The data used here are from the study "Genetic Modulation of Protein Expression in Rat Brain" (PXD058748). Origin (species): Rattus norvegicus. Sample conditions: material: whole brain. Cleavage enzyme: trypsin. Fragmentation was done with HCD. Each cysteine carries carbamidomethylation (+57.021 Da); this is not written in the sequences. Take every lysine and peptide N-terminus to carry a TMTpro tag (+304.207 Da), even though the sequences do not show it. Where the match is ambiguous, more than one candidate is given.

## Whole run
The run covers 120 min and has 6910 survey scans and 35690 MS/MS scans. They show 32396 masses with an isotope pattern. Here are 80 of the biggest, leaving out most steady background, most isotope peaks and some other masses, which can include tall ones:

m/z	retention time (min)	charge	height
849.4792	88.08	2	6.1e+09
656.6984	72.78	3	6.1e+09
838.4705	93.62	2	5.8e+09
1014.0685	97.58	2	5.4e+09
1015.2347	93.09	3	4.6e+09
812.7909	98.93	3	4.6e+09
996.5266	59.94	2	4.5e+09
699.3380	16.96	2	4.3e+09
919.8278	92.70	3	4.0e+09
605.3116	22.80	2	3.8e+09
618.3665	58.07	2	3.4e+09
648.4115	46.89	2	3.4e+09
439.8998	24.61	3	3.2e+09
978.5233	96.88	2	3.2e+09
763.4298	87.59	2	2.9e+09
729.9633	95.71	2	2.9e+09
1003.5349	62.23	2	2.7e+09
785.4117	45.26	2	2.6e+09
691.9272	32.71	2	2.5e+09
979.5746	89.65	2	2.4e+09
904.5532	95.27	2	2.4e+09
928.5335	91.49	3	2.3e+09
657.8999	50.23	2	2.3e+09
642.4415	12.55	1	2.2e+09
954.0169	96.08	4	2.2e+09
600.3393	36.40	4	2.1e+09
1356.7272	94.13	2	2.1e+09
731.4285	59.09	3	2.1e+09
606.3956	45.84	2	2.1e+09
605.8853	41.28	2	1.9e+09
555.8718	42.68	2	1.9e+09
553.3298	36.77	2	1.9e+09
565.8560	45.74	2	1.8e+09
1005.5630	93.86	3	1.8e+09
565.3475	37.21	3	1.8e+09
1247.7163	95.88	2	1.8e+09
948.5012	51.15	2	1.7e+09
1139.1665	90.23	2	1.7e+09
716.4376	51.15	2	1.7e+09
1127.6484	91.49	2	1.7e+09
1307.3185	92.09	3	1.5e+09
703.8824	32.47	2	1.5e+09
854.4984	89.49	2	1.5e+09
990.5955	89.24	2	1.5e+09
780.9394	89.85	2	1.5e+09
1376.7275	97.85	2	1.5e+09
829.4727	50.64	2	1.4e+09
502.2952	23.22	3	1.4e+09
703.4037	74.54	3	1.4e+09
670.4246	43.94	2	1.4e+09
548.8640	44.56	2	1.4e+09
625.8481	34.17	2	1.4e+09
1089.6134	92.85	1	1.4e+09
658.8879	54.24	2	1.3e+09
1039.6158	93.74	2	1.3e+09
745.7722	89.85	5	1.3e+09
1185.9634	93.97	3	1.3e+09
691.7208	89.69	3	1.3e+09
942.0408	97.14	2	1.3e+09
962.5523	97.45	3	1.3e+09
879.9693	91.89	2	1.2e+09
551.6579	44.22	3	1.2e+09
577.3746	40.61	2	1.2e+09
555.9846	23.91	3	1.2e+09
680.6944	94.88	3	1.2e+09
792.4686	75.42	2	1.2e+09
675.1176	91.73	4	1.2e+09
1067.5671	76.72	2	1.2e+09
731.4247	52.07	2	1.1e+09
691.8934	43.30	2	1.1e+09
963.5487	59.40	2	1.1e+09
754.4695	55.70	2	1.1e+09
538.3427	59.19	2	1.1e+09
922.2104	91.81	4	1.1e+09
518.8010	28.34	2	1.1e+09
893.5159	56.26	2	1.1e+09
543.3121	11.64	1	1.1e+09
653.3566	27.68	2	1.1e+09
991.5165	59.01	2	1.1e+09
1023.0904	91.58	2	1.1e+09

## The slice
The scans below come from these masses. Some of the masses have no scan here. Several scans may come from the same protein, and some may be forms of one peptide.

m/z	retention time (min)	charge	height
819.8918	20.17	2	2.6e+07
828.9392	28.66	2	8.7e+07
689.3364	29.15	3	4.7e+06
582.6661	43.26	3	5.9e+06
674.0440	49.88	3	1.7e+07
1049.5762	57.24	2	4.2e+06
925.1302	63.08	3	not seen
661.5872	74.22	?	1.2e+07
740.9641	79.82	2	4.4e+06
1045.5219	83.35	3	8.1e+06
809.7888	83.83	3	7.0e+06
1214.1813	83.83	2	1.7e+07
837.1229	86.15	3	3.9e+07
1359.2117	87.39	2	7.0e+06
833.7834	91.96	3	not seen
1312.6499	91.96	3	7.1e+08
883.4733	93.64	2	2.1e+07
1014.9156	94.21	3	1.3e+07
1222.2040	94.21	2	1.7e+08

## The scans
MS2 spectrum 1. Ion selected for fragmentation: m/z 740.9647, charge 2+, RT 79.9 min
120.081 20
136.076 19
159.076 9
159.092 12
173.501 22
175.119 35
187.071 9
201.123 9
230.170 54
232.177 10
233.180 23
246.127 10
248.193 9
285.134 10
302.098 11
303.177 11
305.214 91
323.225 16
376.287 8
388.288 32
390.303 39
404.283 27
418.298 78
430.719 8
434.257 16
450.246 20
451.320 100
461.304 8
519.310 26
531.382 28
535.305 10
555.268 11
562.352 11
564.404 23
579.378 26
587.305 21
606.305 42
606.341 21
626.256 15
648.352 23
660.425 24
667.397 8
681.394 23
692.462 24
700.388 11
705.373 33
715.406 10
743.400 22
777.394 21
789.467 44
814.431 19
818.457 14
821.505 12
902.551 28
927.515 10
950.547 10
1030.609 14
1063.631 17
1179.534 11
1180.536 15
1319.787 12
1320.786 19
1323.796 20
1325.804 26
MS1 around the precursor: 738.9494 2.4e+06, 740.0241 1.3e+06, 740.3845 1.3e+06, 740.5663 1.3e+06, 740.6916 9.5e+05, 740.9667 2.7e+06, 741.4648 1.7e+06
Fragment matches: 451.320: y1+; 579.378: y2+; 692.462: y3+; 821.505: y4+; 950.547: y5+; 1063.631: y6+; 418.298: b1+; 531.382: b2+; 660.425: b3+; 789.467: b4+; 902.551: b5+; 1030.609: b6+; 562.352: y2-NH3+; 390.303: a1+; 305.214: tag ion
Best match: ILEELQK (weak) or LLEELQK (weak) or IIEEIQK (very weak) or LIEEIQK (very weak)
Leucine and isoleucine cannot be told apart here.
From: WD repeat-containing protein 81 (Wdr81, D4A929)

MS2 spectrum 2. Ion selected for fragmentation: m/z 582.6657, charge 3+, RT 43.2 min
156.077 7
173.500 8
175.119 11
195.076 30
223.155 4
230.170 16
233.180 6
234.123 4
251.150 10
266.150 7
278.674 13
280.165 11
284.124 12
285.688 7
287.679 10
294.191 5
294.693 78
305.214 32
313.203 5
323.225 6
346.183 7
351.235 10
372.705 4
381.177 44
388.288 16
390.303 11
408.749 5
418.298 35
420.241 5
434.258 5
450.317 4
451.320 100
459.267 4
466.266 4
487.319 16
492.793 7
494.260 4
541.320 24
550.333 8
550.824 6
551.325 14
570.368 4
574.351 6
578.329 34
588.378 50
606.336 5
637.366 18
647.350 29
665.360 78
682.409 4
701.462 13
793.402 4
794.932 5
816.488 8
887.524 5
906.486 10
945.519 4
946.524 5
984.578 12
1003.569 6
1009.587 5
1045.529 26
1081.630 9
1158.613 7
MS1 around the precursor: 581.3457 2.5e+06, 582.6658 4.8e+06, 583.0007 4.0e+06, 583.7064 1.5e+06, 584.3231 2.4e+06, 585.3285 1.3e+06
Fragment matches: 451.320: y1+; 588.378: y2+; 294.693: y2++; 701.462: y3+; 351.235: y3++; 816.488: y4+; 408.749: y4++; 887.524: y5+; 984.578: y6+; 492.793: y6++; 1081.630: y7+; 541.320: y7++; 418.298: b1+; 578.329: b2+; 665.360: b3+; 1045.529: b7+; 1158.613: b8+; 570.368: y2-H2O+; 647.350: b3-H2O+; 390.303: a1+; 550.333: a2+; 637.366: a3+; 223.155: int. LH-CO; 251.150: int. LH; 266.150: int. PPA; 284.124: int. PAD; 381.177: int. PPAD; 494.260: int. PPADL; 305.214: tag ion
Best match: LCSPPADLHK (very strong)
From: Kelch repeat and BTB (POZ) domain containing 2 (Predicted), isoform CRA_a (Kbtbd2, A6K117)

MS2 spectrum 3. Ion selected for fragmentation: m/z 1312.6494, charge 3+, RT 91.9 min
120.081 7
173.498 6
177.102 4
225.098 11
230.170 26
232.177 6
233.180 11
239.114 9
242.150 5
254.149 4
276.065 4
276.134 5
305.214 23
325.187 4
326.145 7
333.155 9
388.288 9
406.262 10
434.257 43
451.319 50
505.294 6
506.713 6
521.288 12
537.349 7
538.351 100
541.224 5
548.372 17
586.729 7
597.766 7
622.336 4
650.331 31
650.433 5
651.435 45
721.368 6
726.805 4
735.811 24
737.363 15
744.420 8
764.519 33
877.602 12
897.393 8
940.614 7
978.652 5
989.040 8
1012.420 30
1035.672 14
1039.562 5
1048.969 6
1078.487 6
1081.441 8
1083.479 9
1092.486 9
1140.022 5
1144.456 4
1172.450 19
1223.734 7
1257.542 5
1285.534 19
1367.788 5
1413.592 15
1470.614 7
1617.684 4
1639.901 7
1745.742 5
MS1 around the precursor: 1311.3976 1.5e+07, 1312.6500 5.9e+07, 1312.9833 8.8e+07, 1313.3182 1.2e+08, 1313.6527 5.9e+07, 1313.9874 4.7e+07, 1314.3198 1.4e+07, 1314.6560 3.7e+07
Fragment matches: 451.319: y1+; 538.351: y2+; 651.435: y3+; 764.519: y4+; 877.602: y5+; 978.652: y6+; 1035.672: y7+; 1223.734: y9+; 1367.788: y11+; 1639.901: y15+; 989.040: y18++; 1039.562: y19++; 434.257: b1+; 521.288: b2+; 650.331: b3+; 737.363: b4+; 897.393: b5+; 1012.420: b6+; 1172.450: b7+; 1285.534: b8+; 1413.592: b9+; 1470.614: b10+; 1617.684: b11+; 1745.742: b12+; 1048.969: b15++; 1092.486: b16++; 1083.479: b16-H2O++; 1140.022: b17-H2O++; 406.262: a1+; 622.336: a3+; 1144.456: a7+; 1257.542: a8+; 225.098: int. HS; 239.114: int. TH; 242.150: int. LQ; 276.065: int. CD; 276.134: int. FQ; 326.145: int. THS; 333.155: int. QGF; 120.081: immonium F; 305.214: tag ion
Best match: ESESCDCLQGFQLTHSLGGGTGSGMGTLLISK (very strong)
From: Tubulin beta-2A chain (Tubb2a, P85108) (or a close relative)

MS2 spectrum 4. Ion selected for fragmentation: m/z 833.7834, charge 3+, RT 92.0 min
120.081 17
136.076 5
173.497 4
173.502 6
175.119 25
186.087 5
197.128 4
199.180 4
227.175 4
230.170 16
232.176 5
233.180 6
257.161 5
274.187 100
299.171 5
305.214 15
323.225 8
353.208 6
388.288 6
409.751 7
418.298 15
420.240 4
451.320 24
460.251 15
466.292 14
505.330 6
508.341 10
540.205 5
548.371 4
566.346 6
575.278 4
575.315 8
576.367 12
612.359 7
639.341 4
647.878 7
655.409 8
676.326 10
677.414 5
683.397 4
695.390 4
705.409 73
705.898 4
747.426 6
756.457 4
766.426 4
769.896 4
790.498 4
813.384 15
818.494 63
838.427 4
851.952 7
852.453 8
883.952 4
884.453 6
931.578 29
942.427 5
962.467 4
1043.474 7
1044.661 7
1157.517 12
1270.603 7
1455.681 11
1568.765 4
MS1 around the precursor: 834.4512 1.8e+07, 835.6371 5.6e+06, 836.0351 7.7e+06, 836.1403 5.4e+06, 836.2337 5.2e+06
Fragment matches: 175.119: y1+; 274.187: y2+; 460.251: y4+; 575.278: y5+; 676.326: y6+; 813.384: y7+; 942.427: y8+; 1043.474: y9+; 1157.517: y10+; 1270.603: y11+; 1455.681: y13+; 1568.765: y14+; 418.298: b1+; 505.330: b2+; 576.367: b3+; 705.409: b4+; 818.494: b5+; 931.578: b6+; 1044.661: b7+; 257.161: y2-NH3+; 548.371: a3+; 677.414: a4+; 790.498: a5+; 186.087: int. GQ; 199.180: int. LL-CO; 227.175: int. LL; 299.171: int. LGQ; 305.214: tag ion
Best match: LSAELLLGQLNTEHTDADVR (very strong)
From: TGF-beta activated kinase 1/MAP3K7 binding protein 1 (Tab1, A0A0U1RRU5)

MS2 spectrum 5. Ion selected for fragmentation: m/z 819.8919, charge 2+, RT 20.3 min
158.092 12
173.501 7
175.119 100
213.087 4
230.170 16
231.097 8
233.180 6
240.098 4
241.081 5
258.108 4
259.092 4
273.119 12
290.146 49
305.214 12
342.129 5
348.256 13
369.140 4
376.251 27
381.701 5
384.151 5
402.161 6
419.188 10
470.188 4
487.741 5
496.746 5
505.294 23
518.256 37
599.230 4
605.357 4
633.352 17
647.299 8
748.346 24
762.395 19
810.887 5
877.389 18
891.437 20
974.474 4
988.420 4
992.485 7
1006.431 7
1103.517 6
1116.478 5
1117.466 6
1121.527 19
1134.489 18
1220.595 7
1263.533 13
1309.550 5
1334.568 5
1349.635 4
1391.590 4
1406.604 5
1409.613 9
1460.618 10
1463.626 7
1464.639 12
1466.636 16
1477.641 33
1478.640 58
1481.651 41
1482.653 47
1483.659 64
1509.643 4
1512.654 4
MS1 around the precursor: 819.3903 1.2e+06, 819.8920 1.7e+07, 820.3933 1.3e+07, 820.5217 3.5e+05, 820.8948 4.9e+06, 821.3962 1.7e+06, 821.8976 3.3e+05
Fragment matches: 175.119: y1+; 290.146: y2+; 419.188: y3+; 518.256: y4+; 647.299: y5+; 748.346: y6+; 877.389: y7+; 1006.431: y8+; 1134.489: y9+; 1263.533: y10+; 376.251: b1+; 505.294: b2+; 633.352: b3+; 762.395: b4+; 891.437: b5+; 992.485: b6+; 1121.527: b7+; 1220.595: b8+; 1349.635: b9+; 158.092: y1-NH3+; 273.119: y2-NH3+; 402.161: y3-NH3+; 988.420: y8-H2O+; 1116.478: y9-H2O+; 1117.466: y9-NH3+; 974.474: b6-H2O+; 1103.517: b7-H2O+; 348.256: a1+; 605.357: a3+; 810.887: precursor-H2O++; 213.087: int. ET-H2O; 231.097: int. ET; 240.098: int. EQ-H2O; 241.081: int. EE-H2O; 258.108: int. EQ; 259.092: int. EE; 305.214: tag ion
Best match: AEQEETEVEDR (very strong)
From: Phosphatidylinositol 5-phosphate 4-kinase type-2 beta (Pip4k2b, O88377)

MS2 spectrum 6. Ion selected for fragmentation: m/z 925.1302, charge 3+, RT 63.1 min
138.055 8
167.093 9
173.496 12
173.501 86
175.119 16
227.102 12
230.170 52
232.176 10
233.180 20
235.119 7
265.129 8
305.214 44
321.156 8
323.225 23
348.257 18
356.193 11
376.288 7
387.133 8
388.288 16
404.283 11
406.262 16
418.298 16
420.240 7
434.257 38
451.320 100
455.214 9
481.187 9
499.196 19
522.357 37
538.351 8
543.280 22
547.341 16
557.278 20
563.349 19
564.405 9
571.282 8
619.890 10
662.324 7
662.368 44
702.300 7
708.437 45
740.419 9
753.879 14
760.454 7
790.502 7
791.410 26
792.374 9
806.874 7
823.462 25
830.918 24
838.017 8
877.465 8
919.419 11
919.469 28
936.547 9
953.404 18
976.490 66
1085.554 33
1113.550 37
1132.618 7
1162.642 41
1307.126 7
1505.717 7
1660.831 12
Fragment matches: 451.320: y1+; 522.357: y2+; 708.437: y3+; 823.462: y4+; 936.547: y5+; 1162.642: y7+; 753.879: y10++; 1660.831: y12+; 830.918: y12++; 434.257: b1+; 547.341: b2+; 662.368: b3+; 791.410: b4+; 919.469: b5+; 976.490: b6+; 1113.550: b7+; 557.278: b7++; 919.419: b14++; 406.262: a1+; 1085.554: a7+; 227.102: int. PE; 235.119: int. HP; 387.133: int. CPE; 455.214: int. PEID; 499.196: int. PGPSC; 305.214: tag ion
Best match: ELDEQGHPGPSCPEIDWAK (very strong)
From: Leucine rich adaptor protein 1 (Lurap1, D4A8G3)

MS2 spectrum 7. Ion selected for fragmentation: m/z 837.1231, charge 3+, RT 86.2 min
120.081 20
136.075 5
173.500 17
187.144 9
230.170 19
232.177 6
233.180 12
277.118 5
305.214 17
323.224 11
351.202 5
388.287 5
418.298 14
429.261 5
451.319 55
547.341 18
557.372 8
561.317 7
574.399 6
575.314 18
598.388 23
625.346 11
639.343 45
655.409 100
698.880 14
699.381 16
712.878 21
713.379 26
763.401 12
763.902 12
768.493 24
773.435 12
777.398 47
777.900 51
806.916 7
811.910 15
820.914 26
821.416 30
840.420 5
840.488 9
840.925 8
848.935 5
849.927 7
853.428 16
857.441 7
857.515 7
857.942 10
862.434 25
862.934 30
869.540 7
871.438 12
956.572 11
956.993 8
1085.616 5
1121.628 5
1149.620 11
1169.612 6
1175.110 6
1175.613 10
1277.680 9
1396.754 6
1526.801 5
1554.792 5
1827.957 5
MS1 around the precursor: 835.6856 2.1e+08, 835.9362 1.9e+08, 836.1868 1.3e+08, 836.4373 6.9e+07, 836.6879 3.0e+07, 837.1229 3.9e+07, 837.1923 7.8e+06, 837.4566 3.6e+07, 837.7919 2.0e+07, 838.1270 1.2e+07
Fragment matches: 451.319: y1+; 598.388: y2+; 655.409: y3+; 768.493: y4+; 869.540: y5+; 956.572: y6+; 1085.616: y7+; 418.298: b1+; 574.399: b2+; 857.515: b5+; 429.261: b5++; 1149.620: b7+; 575.314: b7++; 1277.680: b8+; 639.343: b8++; 712.878: b9++; 777.398: b10++; 820.914: b11++; 871.438: b12++; 557.372: b2-NH3+; 840.488: b5-NH3+; 811.910: b11-H2O++; 862.434: b12-H2O++; 1121.628: a7+; 277.118: int. FE; 120.081: immonium F; 136.075: immonium Y; 305.214: tag ion; 713.379: b9++ 13C; 777.900: b10++ 13C; 821.416: b11++ 13C; 862.934: b12-H2O++ 13C
Best match: IRPGEYEQFESTIGFK (very strong)
From: Band 4.1-like protein 1 (Epb41l1, Q9WTP0)

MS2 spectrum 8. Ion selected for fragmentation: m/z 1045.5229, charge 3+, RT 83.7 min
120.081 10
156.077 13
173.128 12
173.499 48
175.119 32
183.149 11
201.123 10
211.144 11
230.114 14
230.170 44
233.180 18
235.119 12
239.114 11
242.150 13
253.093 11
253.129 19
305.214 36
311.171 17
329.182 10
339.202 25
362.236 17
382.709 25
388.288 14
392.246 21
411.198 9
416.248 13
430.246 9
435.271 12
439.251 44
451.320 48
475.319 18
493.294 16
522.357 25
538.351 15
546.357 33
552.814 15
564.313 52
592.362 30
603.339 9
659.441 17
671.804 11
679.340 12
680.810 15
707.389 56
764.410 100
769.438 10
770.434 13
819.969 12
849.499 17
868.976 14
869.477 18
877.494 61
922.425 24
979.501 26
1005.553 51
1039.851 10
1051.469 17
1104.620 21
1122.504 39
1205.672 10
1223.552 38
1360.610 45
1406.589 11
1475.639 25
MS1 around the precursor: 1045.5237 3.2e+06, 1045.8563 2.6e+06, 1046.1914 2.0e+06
Fragment matches: 175.119: y1+; 435.271: y3+; 564.313: y4+; 679.340: y5+; 922.425: y7+; 1051.469: y8+; 1122.504: y9+; 1223.552: y10+; 1360.610: y11+; 680.810: y11++; 1475.639: y12+; 392.246: b1+; 493.294: b2+; 592.362: b3+; 707.389: b4+; 764.410: b5+; 877.494: b6+; 1005.553: b7+; 1104.620: b8+; 1205.672: b9+; 671.804: y11-H2O++; 849.499: a6+; 1039.851: precursor-NH3+++; 173.128: int. TV-CO; 201.123: int. TV; 230.114: int. TQ; 239.114: int. HT; 242.150: int. LQ; 253.093: int. DH; 311.171: int. QVT-H2O; 329.182: int. QVT; 120.081: immonium F; 305.214: tag ion
Best match: STVDGLQVTQLNVDHTAENEDELFR (very strong)
From: TGF-beta activated kinase 1/MAP3K7 binding protein 1 (Tab1, A0A0U1RRU5)

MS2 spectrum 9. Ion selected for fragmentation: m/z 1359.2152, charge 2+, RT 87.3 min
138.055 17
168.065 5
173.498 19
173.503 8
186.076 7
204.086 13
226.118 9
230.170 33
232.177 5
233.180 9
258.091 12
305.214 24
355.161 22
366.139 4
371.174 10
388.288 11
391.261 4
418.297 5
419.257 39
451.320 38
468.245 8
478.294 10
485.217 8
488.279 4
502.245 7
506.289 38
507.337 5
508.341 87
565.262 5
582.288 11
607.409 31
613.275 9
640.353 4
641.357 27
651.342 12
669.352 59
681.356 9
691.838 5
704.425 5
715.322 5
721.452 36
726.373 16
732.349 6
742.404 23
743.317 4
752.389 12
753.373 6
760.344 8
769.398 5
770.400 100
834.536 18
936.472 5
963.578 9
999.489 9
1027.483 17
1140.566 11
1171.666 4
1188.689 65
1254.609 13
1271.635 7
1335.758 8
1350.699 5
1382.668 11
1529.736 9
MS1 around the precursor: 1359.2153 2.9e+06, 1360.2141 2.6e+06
Fragment matches: 451.320: y1+; 508.341: y2+; 607.409: y3+; 721.452: y4+; 834.536: y5+; 963.578: y6+; 1188.689: y8+; 1335.758: y9+; 419.257: b1+; 506.289: b2+; 669.352: b3+; 770.400: b4+; 1027.483: b6+; 1140.566: b7+; 1254.609: b8+; 1382.668: b9+; 1529.736: b10+; 704.425: y4-NH3+; 1171.666: y8-NH3+; 488.279: b2-H2O+; 651.342: b3-H2O+; 752.389: b4-H2O+; 753.373: b4-NH3+; 391.261: a1+; 478.294: a2+; 641.357: a3+; 742.404: a4+; 999.489: a6+; 1350.699: precursor-NH3++; 226.118: int. PQ; 258.091: int. PC; 355.161: int. PQE; 371.174: int. PCL; 468.245: int. PQEL; 485.217: int. PCLN; 582.288: int. PQELN; 613.275: int. PCLNQ; 681.356: int. PQELNV; 760.344: int. PCLNQF; 305.214: tag ion
Best match: NSYTPCLNQFPQELNVGK (very strong)
From: Protein unc-13 homolog A (Unc13a, Q62768)

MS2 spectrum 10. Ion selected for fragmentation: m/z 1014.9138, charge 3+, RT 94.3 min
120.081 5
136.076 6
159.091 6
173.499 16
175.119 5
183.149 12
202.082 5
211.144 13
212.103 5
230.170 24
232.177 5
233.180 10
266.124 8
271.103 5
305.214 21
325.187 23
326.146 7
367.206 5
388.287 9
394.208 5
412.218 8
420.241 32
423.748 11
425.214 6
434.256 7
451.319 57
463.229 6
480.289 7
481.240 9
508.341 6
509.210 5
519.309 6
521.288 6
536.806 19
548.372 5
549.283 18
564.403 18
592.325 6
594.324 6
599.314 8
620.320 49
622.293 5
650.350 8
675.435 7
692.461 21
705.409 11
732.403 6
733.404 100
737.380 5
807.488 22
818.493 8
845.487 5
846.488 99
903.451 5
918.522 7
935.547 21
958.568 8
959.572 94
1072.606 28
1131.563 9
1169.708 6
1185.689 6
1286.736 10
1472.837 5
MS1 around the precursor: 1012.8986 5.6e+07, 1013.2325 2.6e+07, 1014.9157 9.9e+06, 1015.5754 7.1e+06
Fragment matches: 451.319: y1+; 564.403: y2+; 692.461: y3+; 807.488: y4+; 935.547: y5+; 1072.606: y6+; 536.806: y6++; 1185.689: y7+; 1286.736: y8+; 1472.837: y10+; 420.241: b1+; 549.283: b2+; 620.320: b3+; 733.404: b4+; 846.488: b5+; 959.572: b6+; 1169.708: b8+; 675.435: y3-NH3+; 918.522: y5-NH3+; 521.288: a2+; 592.325: a3+; 705.409: a4+; 818.493: a5+; 183.149: int. LP-CO; 202.082: int. NS; 211.144: int. LP; 266.124: int. HQ; 325.187: int. PIN; 412.218: int. PINS; 509.210: int. HQDQ; 305.214: tag ion
Best match: DEALILPINSSLSVTLHQDQLK (very strong)
From: Diphosphomevalonate decarboxylase (Mvd, Q62967)

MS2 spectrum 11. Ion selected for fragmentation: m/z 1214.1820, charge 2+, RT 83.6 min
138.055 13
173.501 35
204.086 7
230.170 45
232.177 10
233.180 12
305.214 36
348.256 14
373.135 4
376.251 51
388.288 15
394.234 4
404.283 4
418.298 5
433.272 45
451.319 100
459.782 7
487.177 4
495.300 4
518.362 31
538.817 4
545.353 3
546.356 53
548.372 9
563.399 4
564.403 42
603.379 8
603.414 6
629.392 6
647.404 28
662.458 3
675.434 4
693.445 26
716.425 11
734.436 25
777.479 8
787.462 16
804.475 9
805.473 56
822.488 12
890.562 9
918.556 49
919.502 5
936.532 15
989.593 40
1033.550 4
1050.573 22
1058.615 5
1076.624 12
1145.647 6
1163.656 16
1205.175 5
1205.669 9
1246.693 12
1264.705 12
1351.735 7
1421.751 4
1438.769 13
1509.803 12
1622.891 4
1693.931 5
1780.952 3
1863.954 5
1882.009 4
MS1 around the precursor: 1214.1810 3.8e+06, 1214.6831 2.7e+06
Fragment matches: 451.319: y1+; 564.403: y2+; 693.445: y3+; 822.488: y4+; 936.532: y5+; 1050.573: y6+; 1351.735: y9+; 1438.769: y10+; 1509.803: y11+; 1622.891: y12+; 1693.931: y13+; 1780.952: y14+; 1882.009: y15+; 376.251: b1+; 433.272: b2+; 546.356: b3+; 647.404: b4+; 734.436: b5+; 805.473: b6+; 918.556: b7+; 989.593: b8+; 1076.624: b9+; 1163.656: b10+; 1264.705: b11+; 1863.954: b16+; 675.434: y3-H2O+; 804.475: y4-H2O+; 919.502: y5-NH3+; 1033.550: y6-NH3+; 1421.751: y10-NH3+; 629.392: b4-H2O+; 716.425: b5-H2O+; 787.462: b6-H2O+; 1058.615: b9-H2O+; 1145.647: b10-H2O+; 1246.693: b11-H2O+; 348.256: a1+; 518.362: a3+; 777.479: a6+; 890.562: a7+; 1205.175: precursor-H2O++; 1205.669: precursor-NH3++; 373.135: int. NEE; 487.177: int. NNEE; 305.214: tag ion
Best match: AGITSALASSTLNNEELK (very strong)
From: Protein unc-13 homolog A (Unc13a, Q62768)

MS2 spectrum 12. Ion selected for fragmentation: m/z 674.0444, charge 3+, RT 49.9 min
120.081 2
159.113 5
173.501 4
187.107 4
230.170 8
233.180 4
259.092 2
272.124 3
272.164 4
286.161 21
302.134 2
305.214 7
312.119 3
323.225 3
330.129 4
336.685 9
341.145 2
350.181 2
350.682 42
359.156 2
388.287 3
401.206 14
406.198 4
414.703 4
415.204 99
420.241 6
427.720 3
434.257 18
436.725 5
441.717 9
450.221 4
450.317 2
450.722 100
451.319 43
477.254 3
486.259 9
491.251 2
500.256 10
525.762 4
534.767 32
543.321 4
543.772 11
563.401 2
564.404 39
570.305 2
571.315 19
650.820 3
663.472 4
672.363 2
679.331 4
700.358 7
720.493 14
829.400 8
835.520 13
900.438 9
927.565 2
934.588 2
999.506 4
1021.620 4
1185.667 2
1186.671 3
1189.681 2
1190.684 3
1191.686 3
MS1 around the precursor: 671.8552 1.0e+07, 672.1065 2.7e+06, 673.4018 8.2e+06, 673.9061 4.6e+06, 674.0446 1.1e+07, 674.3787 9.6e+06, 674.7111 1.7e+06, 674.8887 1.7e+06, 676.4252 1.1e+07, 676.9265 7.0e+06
Fragment matches: 451.319: y1+; 564.404: y2+; 663.472: y3+; 720.493: y4+; 835.520: y5+; 934.588: y6+; 1021.620: y7+; 434.257: b1+; 571.315: b2+; 286.161: b2++; 700.358: b3+; 350.682: b3++; 829.400: b4+; 415.204: b4++; 900.438: b5+; 450.722: b5++; 999.506: b6+; 500.256: b6++; 543.772: b7++; 650.820: b9++; 679.331: b10++; 406.198: b4-H2O++; 441.717: b5-H2O++; 491.251: b6-H2O++; 534.767: b7-H2O++; 543.321: a2+; 672.363: a3+; 159.113: int. VS-CO; 187.107: int. VS; 259.092: int. EE; 272.124: int. VDG; 302.134: int. SVD; 312.119: int. EEA-H2O; 330.129: int. EEA; 359.156: int. SVDG; 305.214: tag ion
Best match: EHEEAVSVDGVLK (very strong)
From: S-methyl-5'-thioadenosine phosphorylase (Mtap, Q7TP15)

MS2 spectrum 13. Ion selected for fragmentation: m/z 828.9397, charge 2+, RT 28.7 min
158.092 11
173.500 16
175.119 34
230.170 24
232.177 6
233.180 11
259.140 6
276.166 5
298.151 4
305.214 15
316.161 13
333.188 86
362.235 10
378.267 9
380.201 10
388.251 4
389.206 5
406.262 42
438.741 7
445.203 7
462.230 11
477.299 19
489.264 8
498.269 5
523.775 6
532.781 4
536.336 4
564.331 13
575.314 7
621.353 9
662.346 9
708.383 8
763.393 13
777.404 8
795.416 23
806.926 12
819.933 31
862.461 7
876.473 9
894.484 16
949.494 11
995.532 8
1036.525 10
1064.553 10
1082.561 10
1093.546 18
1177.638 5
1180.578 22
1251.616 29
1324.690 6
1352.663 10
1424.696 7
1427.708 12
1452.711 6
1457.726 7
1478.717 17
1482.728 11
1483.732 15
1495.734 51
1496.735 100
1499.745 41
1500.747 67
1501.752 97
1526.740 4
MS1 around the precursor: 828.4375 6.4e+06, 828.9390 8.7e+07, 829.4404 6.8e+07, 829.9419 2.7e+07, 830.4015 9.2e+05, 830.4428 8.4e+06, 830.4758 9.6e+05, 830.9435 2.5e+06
Fragment matches: 175.119: y1+; 276.166: y2+; 333.188: y3+; 462.230: y4+; 575.314: y5+; 662.346: y6+; 763.393: y7+; 862.461: y8+; 949.494: y9+; 1036.525: y10+; 1093.546: y11+; 1180.578: y12+; 1251.616: y13+; 406.262: b1+; 477.299: b2+; 564.331: b3+; 621.353: b4+; 708.383: b5+; 795.416: b6+; 894.484: b7+; 995.532: b8+; 1082.561: b9+; 1324.690: b11+; 158.092: y1-NH3+; 259.140: y2-NH3+; 316.161: y3-NH3+; 445.203: y4-NH3+; 777.404: b6-H2O+; 876.473: b7-H2O+; 1064.553: b9-H2O+; 1177.638: b10-H2O+; 378.267: a1+; 536.336: a3+; 819.933: precursor-H2O++; 305.214: tag ion
Best match: TASGSSVTSLEGTR (very strong)
From: Protein NDRG1 (Ndrg1, Q6JE36)

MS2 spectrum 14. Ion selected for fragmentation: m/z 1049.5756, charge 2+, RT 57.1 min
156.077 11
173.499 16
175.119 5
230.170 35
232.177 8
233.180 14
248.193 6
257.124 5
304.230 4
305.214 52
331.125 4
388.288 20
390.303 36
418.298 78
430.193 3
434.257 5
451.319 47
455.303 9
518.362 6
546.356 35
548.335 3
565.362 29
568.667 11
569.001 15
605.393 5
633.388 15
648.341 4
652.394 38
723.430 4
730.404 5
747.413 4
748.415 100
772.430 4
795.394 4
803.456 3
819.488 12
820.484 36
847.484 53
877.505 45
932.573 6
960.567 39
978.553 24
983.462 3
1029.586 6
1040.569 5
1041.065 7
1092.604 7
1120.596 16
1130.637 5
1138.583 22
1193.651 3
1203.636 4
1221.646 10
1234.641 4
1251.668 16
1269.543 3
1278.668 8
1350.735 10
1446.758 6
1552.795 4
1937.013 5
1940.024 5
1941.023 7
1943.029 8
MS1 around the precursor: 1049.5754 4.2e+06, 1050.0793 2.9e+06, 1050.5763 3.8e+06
Fragment matches: 451.319: y1+; 565.362: y2+; 652.394: y3+; 723.430: y4+; 820.484: y5+; 877.505: y6+; 978.553: y7+; 1138.583: y8+; 1251.668: y9+; 1350.735: y10+; 1552.795: y12+; 418.298: b1+; 546.356: b2+; 633.388: b3+; 748.415: b4+; 847.484: b5+; 960.567: b6+; 1120.596: b7+; 1221.646: b8+; 1278.668: b9+; 1446.758: b11+; 548.335: y2-NH3+; 803.456: y5-NH3+; 1234.641: y9-NH3+; 730.404: b4-H2O+; 1203.636: b8-H2O+; 390.303: a1+; 518.362: a2+; 605.393: a3+; 819.488: a5+; 932.573: a6+; 1092.604: a7+; 1193.651: a8+; 1040.569: precursor-H2O++; 1041.065: precursor-NH3++; 331.125: int. QSD; 430.193: int. QSDV; 305.214: tag ion
Best match: LQSDVLCTGPASNK (very strong)
From: DENN domain-containing protein 5A (Dennd5a, G3V7Q0)

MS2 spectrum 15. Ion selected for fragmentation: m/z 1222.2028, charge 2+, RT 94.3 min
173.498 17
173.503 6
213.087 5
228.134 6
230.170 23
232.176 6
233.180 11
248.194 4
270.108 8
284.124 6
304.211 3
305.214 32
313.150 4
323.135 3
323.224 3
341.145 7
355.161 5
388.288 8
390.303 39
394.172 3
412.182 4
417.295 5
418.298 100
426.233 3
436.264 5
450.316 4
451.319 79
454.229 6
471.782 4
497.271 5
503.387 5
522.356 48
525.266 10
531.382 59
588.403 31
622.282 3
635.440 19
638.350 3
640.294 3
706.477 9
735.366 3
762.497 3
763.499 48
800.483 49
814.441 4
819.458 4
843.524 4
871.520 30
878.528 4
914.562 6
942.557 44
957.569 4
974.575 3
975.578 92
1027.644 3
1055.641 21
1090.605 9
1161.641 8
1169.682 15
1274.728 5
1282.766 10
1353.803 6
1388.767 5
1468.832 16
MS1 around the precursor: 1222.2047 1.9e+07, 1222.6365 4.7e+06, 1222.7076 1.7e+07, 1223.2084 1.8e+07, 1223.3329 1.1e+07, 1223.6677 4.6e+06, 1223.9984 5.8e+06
Fragment matches: 451.319: y1+; 522.356: y2+; 635.440: y3+; 706.477: y4+; 763.499: y5+; 878.528: y6+; 975.578: y7+; 1090.605: y8+; 1161.641: y9+; 1274.728: y10+; 1388.767: y11+; 418.298: b1+; 531.382: b2+; 588.403: b3+; 800.483: b5+; 871.520: b6+; 942.557: b7+; 1055.641: b8+; 1169.682: b9+; 1282.766: b10+; 1353.803: b11+; 1468.832: b12+; 957.569: y7-H2O+; 390.303: a1+; 503.387: a2+; 843.524: a6+; 914.562: a7+; 1027.644: a8+; 213.087: int. PD; 228.134: int. IN; 270.108: int. GPD; 284.124: int. PDA; 341.145: int. GPDA; 355.161: int. PDAA; 454.229: int. PDGAL; 525.266: int. PDGALA; 305.214: tag ion
Best match: LLGPDAAINLADPDGALAK (very strong)
From: Dynactin subunit 2 (Dctn2, Q6AYH5)

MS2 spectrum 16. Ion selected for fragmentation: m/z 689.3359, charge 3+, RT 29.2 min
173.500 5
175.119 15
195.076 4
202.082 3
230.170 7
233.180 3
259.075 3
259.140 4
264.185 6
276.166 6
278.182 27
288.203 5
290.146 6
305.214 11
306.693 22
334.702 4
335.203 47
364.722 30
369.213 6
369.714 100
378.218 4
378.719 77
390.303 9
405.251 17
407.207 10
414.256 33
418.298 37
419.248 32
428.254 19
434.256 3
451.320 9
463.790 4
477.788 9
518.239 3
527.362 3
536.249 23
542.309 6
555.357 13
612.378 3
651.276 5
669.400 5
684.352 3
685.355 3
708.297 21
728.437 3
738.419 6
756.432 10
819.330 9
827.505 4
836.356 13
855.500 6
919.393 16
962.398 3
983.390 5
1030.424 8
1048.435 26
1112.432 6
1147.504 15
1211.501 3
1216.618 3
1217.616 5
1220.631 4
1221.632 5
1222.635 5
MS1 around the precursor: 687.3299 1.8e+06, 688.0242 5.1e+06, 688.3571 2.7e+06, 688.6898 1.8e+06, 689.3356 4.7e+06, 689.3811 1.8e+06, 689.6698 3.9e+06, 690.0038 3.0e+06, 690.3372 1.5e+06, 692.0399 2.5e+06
Fragment matches: 175.119: y1+; 276.166: y2+; 407.207: y3+; 536.249: y4+; 651.276: y5+; 708.297: y6+; 836.356: y7+; 983.390: y8+; 1112.432: y9+; 1211.501: y10+; 418.298: b1+; 555.357: b2+; 278.182: b2++; 612.378: b3+; 306.693: b3++; 669.400: b4+; 335.203: b4++; 756.432: b5+; 378.719: b5++; 855.500: b6+; 428.254: b6++; 477.788: b7++; 542.309: b8++; 259.140: y2-NH3+; 518.239: y4-H2O+; 819.330: y7-NH3+; 919.393: y8-CH4SO+; 1048.435: y9-CH4SO+; 1147.504: y10-CH4SO+; 738.419: b5-H2O+; 369.714: b5-H2O++; 419.248: b6-H2O++; 390.303: a1+; 527.362: a2+; 728.437: a5+; 827.505: a6+; 202.082: int. GGS; 305.214: tag ion
Best match: IHGGSVVEM[Oxidation]QGDEMTR (very strong)
From: Isocitrate dehydrogenase [NADP] cytoplasmic (Idh1, P41562)

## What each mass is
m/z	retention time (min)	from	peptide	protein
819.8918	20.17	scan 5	AEQEETEVEDR	Pip4k2b
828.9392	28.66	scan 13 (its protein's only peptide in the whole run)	TASGSSVTSLEGTR	Ndrg1 (rests on one peptide)
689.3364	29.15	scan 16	IHGGSVVEM[Oxidation]QGDEMTR	Idh1
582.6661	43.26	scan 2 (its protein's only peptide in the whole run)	LCSPPADLHK	Kbtbd2 (rests on one peptide)
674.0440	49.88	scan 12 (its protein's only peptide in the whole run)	EHEEAVSVDGVLK	Mtap (rests on one peptide)
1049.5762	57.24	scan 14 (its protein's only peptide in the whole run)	LQSDVLCTGPASNK	Dennd5a (rests on one peptide)
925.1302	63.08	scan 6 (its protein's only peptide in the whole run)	ELDEQGHPGPSCPEIDWAK	Lurap1 (rests on one peptide)
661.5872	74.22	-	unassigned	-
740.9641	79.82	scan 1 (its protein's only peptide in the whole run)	ILEELQK (I or L uncertain)	Wdr81 (rests on one peptide)
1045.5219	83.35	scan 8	STVDGLQVTQLNVDHTAENEDELFR	Tab1
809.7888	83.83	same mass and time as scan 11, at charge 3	AGITSALASSTLNNEELK	Unc13a
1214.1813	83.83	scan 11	AGITSALASSTLNNEELK	Unc13a
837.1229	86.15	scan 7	IRPGEYEQFESTIGFK	Epb41l1
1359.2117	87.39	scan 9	NSYTPCLNQFPQELNVGK	Unc13a
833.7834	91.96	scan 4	LSAELLLGQLNTEHTDADVR	Tab1
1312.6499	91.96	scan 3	ESESCDCLQGFQLTHSLGGGTGSGMGTLLISK	Tubb2a (or a close relative)
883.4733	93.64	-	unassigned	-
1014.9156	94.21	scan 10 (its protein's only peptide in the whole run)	DEALILPINSSLSVTLHQDQLK	Mvd (rests on one peptide)
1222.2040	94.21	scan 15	LLGPDAAINLADPDGALAK	Dctn2

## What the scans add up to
- Scans 4 and 8: 2 peptides of TGF-beta activated kinase 1/MAP3K7 binding protein 1 (Tab1, A0A0U1RRU5). These scans cover residues 135-154 and 244-268 of its 553 residues.
- Scans 9 and 11: 2 peptides of Protein unc-13 homolog A (Unc13a, Q62768). These scans cover residues 529-546 and 1077-1094 of its 1735 residues.